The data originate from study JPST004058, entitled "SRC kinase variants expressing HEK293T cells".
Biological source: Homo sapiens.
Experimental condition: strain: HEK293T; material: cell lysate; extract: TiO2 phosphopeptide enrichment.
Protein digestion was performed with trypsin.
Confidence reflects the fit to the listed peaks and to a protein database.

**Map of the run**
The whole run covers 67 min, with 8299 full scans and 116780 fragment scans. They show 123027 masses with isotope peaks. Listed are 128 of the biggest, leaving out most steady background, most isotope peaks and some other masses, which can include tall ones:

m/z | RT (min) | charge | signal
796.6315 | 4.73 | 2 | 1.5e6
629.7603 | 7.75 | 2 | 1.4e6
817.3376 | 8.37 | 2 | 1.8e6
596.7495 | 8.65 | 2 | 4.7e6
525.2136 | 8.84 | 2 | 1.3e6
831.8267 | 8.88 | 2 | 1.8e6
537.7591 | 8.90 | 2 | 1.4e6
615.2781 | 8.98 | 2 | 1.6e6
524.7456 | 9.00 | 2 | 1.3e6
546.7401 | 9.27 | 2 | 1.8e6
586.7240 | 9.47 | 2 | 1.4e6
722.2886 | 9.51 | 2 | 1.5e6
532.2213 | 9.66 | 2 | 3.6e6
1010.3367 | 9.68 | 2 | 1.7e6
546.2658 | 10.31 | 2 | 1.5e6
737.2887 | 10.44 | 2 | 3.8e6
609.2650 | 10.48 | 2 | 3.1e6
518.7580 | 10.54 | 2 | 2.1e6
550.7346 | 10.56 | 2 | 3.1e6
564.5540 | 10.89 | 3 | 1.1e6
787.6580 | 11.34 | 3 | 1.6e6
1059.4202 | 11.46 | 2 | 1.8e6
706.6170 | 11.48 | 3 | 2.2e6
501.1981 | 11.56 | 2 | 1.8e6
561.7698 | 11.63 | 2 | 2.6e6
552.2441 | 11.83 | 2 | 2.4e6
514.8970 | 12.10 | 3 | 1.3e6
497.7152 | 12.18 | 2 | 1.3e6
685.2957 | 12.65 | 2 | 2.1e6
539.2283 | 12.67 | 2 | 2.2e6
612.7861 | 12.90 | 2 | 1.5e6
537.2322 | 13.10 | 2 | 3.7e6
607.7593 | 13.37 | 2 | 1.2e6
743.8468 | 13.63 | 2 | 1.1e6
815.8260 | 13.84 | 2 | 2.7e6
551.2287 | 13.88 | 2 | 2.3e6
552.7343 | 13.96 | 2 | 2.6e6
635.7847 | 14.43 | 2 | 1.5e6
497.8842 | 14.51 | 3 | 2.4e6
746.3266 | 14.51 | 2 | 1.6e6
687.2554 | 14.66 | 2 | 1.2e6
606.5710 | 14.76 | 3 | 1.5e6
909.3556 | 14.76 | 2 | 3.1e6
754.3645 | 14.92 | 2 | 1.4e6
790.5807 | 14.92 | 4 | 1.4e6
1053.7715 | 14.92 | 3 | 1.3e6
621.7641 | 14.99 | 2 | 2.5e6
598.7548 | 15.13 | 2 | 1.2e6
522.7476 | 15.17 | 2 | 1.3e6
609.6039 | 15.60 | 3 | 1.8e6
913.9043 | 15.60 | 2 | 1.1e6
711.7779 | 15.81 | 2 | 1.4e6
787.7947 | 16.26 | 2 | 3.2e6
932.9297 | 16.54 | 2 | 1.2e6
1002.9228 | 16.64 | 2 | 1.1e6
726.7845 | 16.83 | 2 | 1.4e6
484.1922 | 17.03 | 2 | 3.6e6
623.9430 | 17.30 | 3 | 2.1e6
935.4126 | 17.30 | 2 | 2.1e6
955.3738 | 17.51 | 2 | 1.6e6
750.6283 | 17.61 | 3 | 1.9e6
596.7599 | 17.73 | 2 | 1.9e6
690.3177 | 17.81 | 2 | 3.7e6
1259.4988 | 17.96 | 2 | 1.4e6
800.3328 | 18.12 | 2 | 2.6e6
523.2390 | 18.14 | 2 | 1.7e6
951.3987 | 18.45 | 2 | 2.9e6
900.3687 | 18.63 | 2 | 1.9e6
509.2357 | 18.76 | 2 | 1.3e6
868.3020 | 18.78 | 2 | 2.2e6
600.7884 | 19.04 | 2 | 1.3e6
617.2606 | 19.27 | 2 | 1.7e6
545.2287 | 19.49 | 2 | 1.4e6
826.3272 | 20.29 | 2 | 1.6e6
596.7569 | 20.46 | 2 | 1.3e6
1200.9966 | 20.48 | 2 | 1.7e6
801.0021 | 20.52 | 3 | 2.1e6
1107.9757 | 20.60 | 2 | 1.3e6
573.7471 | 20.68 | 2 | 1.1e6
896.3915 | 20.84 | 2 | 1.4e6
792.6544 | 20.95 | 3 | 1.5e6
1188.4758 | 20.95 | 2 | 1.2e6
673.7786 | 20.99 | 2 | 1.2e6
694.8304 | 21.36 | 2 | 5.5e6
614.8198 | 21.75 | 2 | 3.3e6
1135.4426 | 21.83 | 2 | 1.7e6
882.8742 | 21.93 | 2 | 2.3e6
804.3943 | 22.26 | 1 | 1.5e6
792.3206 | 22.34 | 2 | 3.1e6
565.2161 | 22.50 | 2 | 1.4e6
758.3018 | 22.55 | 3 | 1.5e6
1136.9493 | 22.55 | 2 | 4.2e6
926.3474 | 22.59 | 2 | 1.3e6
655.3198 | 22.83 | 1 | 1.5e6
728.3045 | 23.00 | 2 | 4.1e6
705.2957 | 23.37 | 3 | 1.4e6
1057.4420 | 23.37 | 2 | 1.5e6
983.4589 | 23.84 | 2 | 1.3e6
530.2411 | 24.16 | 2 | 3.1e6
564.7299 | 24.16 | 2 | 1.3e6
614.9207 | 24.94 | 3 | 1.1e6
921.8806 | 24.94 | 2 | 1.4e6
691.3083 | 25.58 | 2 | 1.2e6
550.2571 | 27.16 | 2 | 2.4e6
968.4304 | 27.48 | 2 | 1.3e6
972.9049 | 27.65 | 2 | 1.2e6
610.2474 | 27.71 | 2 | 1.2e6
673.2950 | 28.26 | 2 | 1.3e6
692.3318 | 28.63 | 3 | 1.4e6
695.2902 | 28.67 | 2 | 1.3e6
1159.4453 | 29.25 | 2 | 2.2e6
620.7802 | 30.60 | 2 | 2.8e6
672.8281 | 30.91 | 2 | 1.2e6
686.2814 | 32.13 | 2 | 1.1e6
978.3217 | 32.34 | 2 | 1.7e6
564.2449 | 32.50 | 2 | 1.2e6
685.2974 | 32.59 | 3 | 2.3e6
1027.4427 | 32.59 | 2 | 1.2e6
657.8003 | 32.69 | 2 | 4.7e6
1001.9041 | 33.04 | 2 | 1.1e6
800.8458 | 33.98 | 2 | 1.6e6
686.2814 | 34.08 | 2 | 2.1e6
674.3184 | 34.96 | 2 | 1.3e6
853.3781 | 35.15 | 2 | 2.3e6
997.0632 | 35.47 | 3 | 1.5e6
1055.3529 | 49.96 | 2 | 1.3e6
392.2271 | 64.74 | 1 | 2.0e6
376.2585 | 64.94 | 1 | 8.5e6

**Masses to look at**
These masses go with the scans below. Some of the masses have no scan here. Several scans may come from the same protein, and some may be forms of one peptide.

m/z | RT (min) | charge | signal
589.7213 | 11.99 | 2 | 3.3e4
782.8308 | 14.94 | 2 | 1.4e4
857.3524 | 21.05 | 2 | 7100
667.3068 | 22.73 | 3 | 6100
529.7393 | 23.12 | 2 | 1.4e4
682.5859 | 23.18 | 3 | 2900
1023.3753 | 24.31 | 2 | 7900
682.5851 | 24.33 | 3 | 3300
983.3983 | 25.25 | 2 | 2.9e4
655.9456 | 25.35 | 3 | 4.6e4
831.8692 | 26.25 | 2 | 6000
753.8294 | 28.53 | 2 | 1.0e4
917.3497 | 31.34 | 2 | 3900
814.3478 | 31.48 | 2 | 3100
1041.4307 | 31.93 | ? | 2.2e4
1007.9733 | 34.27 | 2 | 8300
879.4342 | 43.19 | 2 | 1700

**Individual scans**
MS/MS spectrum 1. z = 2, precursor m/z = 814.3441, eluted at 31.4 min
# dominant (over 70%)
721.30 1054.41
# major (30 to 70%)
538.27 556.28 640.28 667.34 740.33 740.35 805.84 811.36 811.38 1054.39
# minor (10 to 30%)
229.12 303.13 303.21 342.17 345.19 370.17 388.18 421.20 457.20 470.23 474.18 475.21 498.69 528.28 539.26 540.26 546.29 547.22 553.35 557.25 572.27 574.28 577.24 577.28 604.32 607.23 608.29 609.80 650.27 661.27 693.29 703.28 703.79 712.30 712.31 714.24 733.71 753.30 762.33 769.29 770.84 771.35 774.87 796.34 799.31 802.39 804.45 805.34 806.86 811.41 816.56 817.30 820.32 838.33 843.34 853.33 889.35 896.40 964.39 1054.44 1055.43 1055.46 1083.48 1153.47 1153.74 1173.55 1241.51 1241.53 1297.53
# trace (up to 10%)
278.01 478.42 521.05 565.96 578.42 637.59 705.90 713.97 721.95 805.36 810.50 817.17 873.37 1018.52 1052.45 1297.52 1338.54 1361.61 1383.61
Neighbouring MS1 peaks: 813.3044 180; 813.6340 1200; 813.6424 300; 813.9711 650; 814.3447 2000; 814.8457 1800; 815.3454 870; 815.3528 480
Peptide: SVGSGSVY(ph)AYGVMDR
Chance of being right: 0.99
Peak assignments:
ion	m/z
y_8	1054.41
y_13++	721.30
p-NH3++	805.84
y_7	811.38
y_6	740.33
b_7-H2O	556.28
y_14-NH3++	762.33
b_6	475.21
b_5-H2O	370.17
y_13-H2O++	712.30
b_7	574.28
y_9	1153.47
y_11	1297.53
b_6-H2O	457.20
p-H2O++	805.34
b_5	388.18
y_9++	577.24
y_14++ iso1	771.35
b_8	817.30
y_14++	770.84
y_5	577.28
b_8-H2O	799.31
b_13	1338.54

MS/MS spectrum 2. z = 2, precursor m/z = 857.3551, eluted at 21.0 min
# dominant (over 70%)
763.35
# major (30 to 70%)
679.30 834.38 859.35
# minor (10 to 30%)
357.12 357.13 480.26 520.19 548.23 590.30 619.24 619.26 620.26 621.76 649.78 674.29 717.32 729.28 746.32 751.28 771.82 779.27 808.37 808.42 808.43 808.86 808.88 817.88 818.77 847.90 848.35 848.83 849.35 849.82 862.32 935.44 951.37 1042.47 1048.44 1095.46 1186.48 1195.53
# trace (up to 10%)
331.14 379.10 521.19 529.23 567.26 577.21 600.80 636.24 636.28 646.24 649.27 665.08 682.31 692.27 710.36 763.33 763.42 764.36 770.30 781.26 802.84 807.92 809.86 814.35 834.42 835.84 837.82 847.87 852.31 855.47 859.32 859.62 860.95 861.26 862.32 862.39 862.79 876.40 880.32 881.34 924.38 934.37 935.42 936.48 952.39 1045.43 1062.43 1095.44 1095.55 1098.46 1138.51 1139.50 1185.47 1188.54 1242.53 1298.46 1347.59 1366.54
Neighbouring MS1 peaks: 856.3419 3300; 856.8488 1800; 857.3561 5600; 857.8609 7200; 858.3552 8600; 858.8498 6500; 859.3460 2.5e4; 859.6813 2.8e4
Peptide: LY(ph)YVC(cam)TAPHC(cam)GHR
Chance of being right: 0.98
Peak assignments:
ion	m/z
y_6	763.35
y_7	834.38
y_11++	679.30
y_8	935.44
b_5	779.27
p-H3PO4++ iso1	808.86
y_9	1095.46
b_7	951.37
b_3	520.19
y_9++	548.23
b_6-H2O	862.32
p-H2O++	848.35
b_4	619.26
p-H3PO4++	808.37
b_8	1048.44
y_6-NH3	746.32
b_2	357.12
p-NH3++	848.83
y_5-NH3	649.27
y_4	529.23
b_12++	770.30
b_6	880.32
b_9	1185.47

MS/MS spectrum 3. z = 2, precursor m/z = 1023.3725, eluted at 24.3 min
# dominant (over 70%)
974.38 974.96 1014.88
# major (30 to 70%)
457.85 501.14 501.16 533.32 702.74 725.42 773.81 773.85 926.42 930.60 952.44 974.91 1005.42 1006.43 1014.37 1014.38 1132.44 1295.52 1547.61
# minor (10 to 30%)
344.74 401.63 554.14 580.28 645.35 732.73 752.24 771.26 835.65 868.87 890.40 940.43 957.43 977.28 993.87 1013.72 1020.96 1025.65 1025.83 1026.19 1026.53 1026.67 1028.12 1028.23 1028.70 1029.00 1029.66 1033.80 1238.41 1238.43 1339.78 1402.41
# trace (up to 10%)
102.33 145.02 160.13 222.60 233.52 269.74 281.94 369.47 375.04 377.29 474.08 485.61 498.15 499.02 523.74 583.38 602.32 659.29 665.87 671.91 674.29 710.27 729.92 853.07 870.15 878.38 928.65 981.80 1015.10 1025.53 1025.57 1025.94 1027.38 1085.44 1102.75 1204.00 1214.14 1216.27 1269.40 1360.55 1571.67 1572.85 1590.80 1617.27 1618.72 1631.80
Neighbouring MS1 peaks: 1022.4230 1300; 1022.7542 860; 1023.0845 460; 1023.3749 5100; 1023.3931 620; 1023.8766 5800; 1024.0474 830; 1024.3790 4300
Peptide: AY(ph)ADSYYY(ph)EDGGMKPR
Chance of being right: 0.85
Peak assignments:
ion	m/z
p-H2O++ iso1	1014.88
p-H3PO4++	974.38
p-H2O++	1014.37
b_4	501.14
y_9	1132.44
y_10	1295.52
y_6	645.35

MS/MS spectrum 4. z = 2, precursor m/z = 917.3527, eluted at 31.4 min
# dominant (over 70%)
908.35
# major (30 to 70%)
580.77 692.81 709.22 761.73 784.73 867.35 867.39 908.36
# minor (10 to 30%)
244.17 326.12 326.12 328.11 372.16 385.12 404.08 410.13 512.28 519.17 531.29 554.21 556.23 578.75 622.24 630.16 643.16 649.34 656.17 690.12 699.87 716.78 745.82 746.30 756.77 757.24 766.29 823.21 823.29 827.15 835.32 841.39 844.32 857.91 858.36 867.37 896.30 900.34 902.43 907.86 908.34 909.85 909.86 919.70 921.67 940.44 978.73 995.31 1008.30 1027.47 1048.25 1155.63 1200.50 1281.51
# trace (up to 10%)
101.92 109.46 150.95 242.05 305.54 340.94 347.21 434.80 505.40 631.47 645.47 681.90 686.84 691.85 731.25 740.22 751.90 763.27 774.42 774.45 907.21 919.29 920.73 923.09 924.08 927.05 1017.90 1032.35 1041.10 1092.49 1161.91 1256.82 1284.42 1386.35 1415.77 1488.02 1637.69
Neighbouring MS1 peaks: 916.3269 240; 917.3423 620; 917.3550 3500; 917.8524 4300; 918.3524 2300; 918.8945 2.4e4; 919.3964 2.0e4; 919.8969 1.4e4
Peptide: EES(ph)AHWVTHTSYC(cam)F
Chance of being right: 0.60
Other contenders: EESAHWVTHTSY(ph)C(cam)F (0.20)
Peak assignments under the best match:
ion	m/z
p-H2O++	908.35
b_10-H3PO4++	580.77
y_2	326.12
b_3-H3PO4	328.11
y_9	1200.50

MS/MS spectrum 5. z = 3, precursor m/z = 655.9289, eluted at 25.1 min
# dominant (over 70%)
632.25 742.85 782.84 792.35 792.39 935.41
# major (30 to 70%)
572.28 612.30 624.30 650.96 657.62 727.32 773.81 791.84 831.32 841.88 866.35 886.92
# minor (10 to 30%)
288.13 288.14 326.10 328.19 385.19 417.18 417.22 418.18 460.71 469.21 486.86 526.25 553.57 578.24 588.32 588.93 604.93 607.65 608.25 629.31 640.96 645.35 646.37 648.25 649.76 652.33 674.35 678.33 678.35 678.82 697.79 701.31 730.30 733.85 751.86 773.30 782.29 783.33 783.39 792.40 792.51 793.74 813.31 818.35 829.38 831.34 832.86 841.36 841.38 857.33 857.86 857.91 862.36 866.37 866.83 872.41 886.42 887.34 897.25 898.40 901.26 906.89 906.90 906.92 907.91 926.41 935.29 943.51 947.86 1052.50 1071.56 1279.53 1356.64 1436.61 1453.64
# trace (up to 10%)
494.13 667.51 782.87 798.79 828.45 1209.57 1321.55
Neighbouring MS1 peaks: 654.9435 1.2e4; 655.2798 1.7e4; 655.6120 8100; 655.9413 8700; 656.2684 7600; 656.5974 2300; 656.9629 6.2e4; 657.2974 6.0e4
Peptide: AYADSYY(ph)YEDGGMKPR
Chance of being right: 0.60
Other contenders: AYADSYYY(ph)EDGGMKPR (0.20); AYADSY(ph)YYEDGGMKPR (0.10)
Peak assignments under the best match:
ion	m/z
y_15+++	632.25
y_14++	866.35
y_15++	947.86
y_12++	773.30
b_3-H2O	288.13
y_14-H2O++	857.33
y_5	588.32
y_10++	648.25
y_6	645.35
b_15-H2O++	887.34
y_8-NH3	872.41
y_9	1052.50

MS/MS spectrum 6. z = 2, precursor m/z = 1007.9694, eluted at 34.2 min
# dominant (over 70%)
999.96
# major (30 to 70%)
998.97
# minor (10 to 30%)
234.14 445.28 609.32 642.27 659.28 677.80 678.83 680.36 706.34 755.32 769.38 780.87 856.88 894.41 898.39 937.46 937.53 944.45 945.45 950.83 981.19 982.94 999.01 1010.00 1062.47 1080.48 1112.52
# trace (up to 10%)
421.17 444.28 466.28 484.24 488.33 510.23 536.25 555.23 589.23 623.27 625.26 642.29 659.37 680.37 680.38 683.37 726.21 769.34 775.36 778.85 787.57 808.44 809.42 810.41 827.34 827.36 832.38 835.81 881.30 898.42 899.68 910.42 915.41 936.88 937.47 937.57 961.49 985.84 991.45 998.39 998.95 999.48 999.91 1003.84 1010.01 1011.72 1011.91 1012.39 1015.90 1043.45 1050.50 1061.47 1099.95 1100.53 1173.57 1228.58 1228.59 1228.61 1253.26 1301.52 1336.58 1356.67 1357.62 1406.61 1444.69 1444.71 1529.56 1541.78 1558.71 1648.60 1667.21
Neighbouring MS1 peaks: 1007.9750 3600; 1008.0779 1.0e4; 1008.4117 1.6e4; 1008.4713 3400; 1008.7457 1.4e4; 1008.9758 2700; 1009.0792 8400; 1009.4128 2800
Peptide: QTIDNSQGAYQEAFDISK
Chance of being right: 0.90
Peak assignments:
ion	m/z
p-H2O++	998.97
y_5	609.32
y_2	234.14
b_6-NH3	642.27
y_6	680.36
y_12++	678.83
b_9-NH3	898.39
b_9	915.41
b_8-NH3	827.36
b_7-H2O	769.34
b_5-NH3	555.23
y_11	1228.58
b_10-NH3	1061.47
y_7	809.42
y_8	937.47
b_13	1406.61
y_9	1100.53
y_12	1356.67

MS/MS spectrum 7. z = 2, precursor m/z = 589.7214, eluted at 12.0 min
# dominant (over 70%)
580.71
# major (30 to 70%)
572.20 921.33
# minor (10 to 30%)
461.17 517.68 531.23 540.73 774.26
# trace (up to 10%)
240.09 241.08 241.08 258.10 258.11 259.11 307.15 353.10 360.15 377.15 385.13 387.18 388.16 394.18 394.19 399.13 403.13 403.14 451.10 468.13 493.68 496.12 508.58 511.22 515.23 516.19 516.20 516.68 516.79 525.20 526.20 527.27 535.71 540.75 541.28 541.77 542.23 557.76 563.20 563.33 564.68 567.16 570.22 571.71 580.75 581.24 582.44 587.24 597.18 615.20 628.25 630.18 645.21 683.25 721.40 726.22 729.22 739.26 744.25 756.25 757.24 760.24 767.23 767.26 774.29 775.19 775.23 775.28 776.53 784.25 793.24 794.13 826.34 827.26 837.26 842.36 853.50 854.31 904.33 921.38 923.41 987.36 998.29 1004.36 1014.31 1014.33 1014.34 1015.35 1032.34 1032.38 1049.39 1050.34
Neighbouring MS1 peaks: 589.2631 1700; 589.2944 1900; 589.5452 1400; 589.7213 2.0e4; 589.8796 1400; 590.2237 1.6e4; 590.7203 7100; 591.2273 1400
Peptide: EQFY(ph)HSC(cam)K
Chance of being right: 0.99
Peak assignments:
ion	m/z
p-H2O++	580.71
y_6	921.33
y_4	531.23
y_5	774.26
y_6++	461.17
p-H3PO4++	540.73
b_5-H2O	767.26
y_7-NH3++	516.68
internal-FY(ph)HS	615.20
b_7-H2O	1014.31
y_7-H2O++	516.19
y_3	394.18
y_7++	525.20
internal-Y(ph)HS	468.13
b_2-NH3	241.08
b_2-H2O	240.09
y_5-NH3	757.24
y_3-NH3	377.15
y_2	307.15
y_7-NH3	1032.38
internal-HSC(cam)	385.13
y_7	1049.39
b_2	258.11
y_5-H2O	756.25
b_7	1032.34

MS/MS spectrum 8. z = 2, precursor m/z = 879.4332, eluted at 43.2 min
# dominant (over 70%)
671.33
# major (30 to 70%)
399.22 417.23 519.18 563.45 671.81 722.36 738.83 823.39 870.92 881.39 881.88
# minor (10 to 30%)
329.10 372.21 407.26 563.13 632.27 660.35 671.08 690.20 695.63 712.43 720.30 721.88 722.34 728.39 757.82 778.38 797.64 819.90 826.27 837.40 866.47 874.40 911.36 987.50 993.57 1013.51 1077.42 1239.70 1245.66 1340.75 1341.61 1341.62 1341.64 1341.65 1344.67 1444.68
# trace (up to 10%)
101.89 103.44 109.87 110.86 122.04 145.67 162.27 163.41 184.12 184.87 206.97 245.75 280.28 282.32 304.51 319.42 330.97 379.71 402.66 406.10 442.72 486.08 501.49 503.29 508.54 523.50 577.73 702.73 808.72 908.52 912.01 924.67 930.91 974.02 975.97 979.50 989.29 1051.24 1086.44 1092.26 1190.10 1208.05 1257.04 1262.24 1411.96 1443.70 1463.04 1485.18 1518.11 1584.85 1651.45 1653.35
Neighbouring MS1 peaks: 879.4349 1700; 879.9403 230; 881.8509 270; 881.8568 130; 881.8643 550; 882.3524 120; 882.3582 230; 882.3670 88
Peptide: TTITPEQLEILY(ph)EK
Chance of being right: 0.90
Peak assignments:
ion	m/z
y_10++	671.33
y_3	519.18
b_4	417.23
b_4-H2O	399.22
p-NH3++	870.92
y_12++	778.38
b_9	1013.51
y_13-H2O++	819.90
y_6	874.40
y_10	1341.64
b_8-H2O	866.47
b_11	1239.70
y_4	632.27

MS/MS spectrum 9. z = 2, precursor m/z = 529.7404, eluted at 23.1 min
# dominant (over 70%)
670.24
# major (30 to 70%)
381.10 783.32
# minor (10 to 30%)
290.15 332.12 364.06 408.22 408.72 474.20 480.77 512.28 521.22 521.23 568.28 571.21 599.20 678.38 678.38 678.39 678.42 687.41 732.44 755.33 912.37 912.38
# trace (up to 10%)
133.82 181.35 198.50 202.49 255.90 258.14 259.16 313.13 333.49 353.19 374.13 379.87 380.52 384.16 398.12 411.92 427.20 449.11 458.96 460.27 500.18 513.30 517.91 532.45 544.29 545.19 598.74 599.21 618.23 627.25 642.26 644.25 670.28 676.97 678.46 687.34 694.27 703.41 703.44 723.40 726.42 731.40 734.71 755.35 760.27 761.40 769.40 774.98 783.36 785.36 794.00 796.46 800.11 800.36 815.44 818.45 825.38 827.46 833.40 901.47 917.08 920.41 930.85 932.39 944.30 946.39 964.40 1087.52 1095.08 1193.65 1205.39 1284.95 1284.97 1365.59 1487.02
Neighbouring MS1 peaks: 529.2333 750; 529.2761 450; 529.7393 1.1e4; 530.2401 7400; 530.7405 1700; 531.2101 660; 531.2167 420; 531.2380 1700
Peptide: Y(ph)HFAALEK
Chance of being right: 0.98
Peak assignments:
ion	m/z
b_5	670.24
b_6	783.32
b_2	381.10
b_7	912.37
a_6	755.33
b_4	599.20
y_6	678.38
p-NH3++	521.22
y_7++	408.22
y_2-H2O	258.14
y_5-H2O	513.30
y_7	815.44
y_4	460.27

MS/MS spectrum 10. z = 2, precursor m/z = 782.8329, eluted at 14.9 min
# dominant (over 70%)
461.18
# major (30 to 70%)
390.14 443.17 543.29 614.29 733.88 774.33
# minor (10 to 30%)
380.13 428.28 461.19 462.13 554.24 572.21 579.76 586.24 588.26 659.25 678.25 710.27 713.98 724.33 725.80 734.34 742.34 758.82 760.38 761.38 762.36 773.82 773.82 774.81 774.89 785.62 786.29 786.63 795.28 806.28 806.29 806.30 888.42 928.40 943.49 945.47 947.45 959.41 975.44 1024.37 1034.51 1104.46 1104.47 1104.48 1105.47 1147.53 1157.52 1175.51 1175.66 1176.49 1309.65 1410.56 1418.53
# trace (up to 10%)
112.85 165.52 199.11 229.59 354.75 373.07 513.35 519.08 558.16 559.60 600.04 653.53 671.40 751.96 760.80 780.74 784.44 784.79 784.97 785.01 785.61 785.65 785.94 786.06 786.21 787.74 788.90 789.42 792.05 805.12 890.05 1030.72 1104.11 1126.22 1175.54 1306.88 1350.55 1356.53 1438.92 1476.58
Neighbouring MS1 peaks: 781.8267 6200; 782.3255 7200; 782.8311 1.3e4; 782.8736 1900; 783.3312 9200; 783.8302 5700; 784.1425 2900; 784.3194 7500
Peptide: RSIADSEESEAY(ph)K
Chance of being right: 0.99
Peak assignments:
ion	m/z
y_3	461.18
p-NH3++	774.33
b_5	543.29
y_2	390.14
y_3-H2O	443.17
y_6	806.29
p-H2O++	773.82
b_11++	588.26
y_4-H2O	572.21
b_7-NH3	742.34
b_11	1175.51
y_5-H2O	659.25
b_9	975.44
b_8	888.42
b_11-H2O	1157.52
b_12	1418.53
a_11	1147.53
b_10	1104.48

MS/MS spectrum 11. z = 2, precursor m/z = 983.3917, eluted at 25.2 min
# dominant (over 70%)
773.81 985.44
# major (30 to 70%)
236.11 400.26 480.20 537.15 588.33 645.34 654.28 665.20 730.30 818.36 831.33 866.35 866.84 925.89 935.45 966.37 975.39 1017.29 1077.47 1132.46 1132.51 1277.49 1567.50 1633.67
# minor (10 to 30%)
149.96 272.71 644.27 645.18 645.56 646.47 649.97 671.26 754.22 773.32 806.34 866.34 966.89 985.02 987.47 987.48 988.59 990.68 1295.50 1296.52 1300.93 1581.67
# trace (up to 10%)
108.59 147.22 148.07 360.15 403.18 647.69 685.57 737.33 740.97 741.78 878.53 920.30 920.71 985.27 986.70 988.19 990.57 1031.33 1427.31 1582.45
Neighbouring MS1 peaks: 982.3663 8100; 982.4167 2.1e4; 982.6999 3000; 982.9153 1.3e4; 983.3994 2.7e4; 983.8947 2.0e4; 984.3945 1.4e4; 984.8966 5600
Relative to scan 3, this peptide measures about 79.96 Da lighter. Shared peaks include that scan's y_6, y_9 and y_10.
Peptide: AYADSYYY(ph)EDGGMKPR
Chance of being right: 0.90
Peak assignments:
ion	m/z
y_6	645.34
y_5	588.33
y_3	400.26
y_9	1132.46
y_10-H2O	1277.49
y_10	1295.50
b_6	671.26
y_12++	773.32
y_14++	866.34

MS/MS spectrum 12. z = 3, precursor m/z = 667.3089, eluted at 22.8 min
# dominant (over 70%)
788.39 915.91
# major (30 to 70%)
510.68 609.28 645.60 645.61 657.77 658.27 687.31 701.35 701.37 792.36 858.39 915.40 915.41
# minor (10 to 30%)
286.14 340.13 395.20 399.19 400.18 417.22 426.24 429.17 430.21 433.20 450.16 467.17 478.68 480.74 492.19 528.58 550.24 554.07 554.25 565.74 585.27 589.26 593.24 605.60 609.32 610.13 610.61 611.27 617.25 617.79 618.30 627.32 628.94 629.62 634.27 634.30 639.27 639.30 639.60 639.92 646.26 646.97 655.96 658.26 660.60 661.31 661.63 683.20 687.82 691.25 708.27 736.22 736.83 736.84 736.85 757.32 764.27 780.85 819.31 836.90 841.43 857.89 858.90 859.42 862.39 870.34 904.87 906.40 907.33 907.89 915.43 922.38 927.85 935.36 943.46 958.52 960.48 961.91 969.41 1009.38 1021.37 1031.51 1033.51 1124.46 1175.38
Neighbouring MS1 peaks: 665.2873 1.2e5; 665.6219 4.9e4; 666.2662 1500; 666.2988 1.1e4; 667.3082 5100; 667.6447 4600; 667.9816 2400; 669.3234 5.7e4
Peptide: AVDNQVY(ph)VATASPARDDK
Chance of being right: 0.99
Peak assignments:
ion	m/z
y_7	788.39
y_12++	687.31
y_14-NH3++	792.36
y_16++	915.41
y_6	701.35
y_13++	736.84
y_10	1031.51
b_3	286.14
y_8	859.42
y_9	960.48
y_16-H2O++	906.40
b_4	400.18
y_9++	480.74
b_7	870.34
y_16+++	610.61
y_8++	430.21
p-NH3+++	661.63
y_15++	857.89
y_9-NH3	943.46
b_6	627.32
b_10-NH3	1124.46
p-H2O+++	661.31
b_8	969.41
y_8-H2O	841.43

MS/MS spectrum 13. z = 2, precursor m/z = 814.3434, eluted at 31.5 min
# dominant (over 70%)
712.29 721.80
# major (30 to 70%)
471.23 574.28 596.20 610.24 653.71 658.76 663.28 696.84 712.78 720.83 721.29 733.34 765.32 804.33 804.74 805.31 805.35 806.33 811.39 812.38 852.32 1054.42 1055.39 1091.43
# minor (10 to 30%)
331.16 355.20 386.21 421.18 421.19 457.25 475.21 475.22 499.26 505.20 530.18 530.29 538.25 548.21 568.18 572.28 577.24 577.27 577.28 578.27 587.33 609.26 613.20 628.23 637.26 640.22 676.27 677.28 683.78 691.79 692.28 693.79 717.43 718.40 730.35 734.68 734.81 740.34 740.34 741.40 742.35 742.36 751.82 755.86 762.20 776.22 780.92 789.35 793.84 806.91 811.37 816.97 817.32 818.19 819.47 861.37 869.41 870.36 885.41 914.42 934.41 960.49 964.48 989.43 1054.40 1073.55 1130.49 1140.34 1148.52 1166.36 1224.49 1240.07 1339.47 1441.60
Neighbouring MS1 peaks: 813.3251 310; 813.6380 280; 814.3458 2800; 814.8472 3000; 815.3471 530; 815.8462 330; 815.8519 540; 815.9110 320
Same precursor as scan 1 and at about the same time. Recurring here: scan 1's b_7, b_8, y_5, y_6, y_7, y_8, y_9++ and y_13++.
Peptide: SVGSGSVY(ph)AYGVMDR
Chance of being right: 0.99
Peak assignments:
ion	m/z
y_13-H2O++	712.29
p-H2O++	805.35
b_7	574.28
y_13-NH3++	712.78
y_13++	721.29
y_9++	577.24
y_3	421.19
b_4	331.16
y_5	577.27
y_8	1054.40
y_6	740.34
y_12-H2O++	683.78
b_6	475.21
b_8	817.32
y_13	1441.60
y_7	811.37

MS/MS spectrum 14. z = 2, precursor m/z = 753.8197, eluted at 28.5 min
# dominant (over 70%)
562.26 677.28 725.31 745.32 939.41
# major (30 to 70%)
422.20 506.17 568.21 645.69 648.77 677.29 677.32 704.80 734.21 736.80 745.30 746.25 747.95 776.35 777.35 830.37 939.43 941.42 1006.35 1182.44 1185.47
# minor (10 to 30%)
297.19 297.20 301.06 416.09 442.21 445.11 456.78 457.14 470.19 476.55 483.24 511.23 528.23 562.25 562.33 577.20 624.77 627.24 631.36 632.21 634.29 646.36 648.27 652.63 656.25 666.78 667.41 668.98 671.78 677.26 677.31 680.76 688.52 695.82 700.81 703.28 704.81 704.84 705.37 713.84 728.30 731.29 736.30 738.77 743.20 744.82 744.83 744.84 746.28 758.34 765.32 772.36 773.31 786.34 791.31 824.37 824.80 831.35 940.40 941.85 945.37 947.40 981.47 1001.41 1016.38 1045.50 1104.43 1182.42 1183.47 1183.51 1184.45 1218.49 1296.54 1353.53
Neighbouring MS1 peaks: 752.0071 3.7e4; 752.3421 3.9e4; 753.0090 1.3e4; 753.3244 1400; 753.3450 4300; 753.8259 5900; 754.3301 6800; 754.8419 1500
Peptide: GPGLY(ph)YVDSEGNR
Chance of being right: 0.99
Peak assignments:
ion	m/z
y_8	939.41
y_5	562.26
y_12++	725.31
y_6	677.29
y_9	1182.44
y_10++ iso1	648.77
p-NH3++	745.30
b_5	568.21
y_7	776.35
y_10++	648.27
p-H3PO4++	704.84
b_8	945.37
y_7-H2O	758.34
internal-GLY(ph)Y	577.20
b_6	731.29
b_11	1218.49
p-H2O++	744.82

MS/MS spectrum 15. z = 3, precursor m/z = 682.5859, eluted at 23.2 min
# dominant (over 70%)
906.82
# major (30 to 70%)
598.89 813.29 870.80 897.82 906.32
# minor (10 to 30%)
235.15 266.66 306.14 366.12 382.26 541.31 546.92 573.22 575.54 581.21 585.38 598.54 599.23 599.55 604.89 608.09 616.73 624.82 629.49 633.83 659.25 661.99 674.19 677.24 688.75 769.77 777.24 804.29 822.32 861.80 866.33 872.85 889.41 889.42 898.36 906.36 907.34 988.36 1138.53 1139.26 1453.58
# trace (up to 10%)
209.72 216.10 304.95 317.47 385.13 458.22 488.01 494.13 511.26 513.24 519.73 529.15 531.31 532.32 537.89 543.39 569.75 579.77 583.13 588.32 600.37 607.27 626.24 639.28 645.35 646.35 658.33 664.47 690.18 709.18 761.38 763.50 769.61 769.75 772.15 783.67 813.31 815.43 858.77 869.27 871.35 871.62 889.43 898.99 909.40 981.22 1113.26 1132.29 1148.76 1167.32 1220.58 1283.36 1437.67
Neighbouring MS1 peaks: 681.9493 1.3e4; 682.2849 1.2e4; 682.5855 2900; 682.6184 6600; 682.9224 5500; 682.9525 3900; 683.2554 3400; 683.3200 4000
Peptide: AYADSY(ph)Y(ph)YEDGGMKPR
Chance of being right: 0.40
Other contenders: AYADSY(ph)YY(ph)EDGGMKPR (0.30); AYADSYY(ph)Y(ph)EDGGMKPR (0.25)
Peak assignments under the best match:
ion	m/z
y_14++ iso1	906.82
y_14++	906.32
y_13++	870.80
y_12++	813.29
y_11++	769.77
b_3	306.14
y_8	889.42
y_13-H2O++	861.80
y_12-H2O++	804.29
y_3-H2O	382.26
y_4	531.31
y_5	588.32
y_6	645.35

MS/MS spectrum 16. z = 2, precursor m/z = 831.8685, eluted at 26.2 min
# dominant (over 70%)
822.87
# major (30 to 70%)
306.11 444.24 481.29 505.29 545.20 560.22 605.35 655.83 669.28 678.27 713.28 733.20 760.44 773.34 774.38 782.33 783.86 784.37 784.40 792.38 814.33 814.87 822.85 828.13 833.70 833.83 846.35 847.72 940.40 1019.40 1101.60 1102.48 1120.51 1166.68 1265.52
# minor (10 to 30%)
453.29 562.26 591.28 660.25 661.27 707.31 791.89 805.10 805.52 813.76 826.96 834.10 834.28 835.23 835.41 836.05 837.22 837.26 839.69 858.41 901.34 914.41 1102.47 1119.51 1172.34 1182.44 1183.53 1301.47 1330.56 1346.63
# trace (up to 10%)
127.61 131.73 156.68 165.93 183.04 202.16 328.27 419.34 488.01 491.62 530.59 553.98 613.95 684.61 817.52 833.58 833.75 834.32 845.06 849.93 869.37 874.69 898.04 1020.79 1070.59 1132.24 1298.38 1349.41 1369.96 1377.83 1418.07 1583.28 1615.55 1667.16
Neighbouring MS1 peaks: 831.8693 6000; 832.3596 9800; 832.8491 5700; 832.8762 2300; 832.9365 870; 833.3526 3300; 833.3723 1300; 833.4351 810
Peptide: RGPGLYY(ph)VDSEGNR
Chance of being right: 0.45
Other contenders: RGPGLY(ph)YVDSEGNR (0.15)
Peak assignments under the best match:
ion	m/z
p-H2O++	822.85
b_5	481.29
y_8	1019.40
a_5	453.29
y_9	1182.44
y_5	562.26
y_6-NH3	660.25
b_7-H2O	869.37

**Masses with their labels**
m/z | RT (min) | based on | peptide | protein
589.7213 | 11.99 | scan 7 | EQFY(ph)HSC(cam)K | CDK5RAP3
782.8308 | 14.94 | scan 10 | RSIADSEESEAY(ph)K | RTF2
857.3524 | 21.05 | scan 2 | LY(ph)YVC(cam)TAPHC(cam)GHR | POLR2I
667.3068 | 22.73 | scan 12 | AVDNQVY(ph)VATASPARDDK | NIT2
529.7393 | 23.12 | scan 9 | Y(ph)HFAALEK | CWF19L1
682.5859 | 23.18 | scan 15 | AYADSY(ph)Y(ph)YEDGGMKPR (site uncertain) | CCDC50
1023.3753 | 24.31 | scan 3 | AY(ph)ADSYYY(ph)EDGGMKPR | CCDC50
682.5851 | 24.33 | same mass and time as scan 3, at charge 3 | AY(ph)ADSYYY(ph)EDGGMKPR | CCDC50
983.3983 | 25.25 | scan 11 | AYADSYYY(ph)EDGGMKPR | CCDC50
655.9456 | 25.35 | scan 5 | AYADSYY(ph)YEDGGMKPR (site uncertain) | CCDC50
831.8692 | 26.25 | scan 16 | RGPGLYY(ph)VDSEGNR (only a guess) | PSMB5, if the peptide is right
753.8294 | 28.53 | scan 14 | GPGLY(ph)YVDSEGNR | PSMB5
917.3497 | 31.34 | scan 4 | EES(ph)AHWVTHTSYC(cam)F (site uncertain) | RTF2
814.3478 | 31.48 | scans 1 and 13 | SVGSGSVY(ph)AYGVMDR | PSMB5
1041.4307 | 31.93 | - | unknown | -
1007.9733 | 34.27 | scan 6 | QTIDNSQGAYQEAFDISK | YWHAQ
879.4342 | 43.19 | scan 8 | TTITPEQLEILY(ph)EK | ZFHX4

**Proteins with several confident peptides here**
- Scans 1, 13 and 14: 2 peptides of Proteasome subunit beta type-5 (PSMB5, P28074). These scans cover residues 167-179 and 186-200 of its 263 residues. Scan 16 may belong here too.
- Scans 4 and 10: 2 peptides of Replication termination factor 2 (RTF2, Q9BY42). These scans cover residues 267-279 and 293-306 of its 306 residues.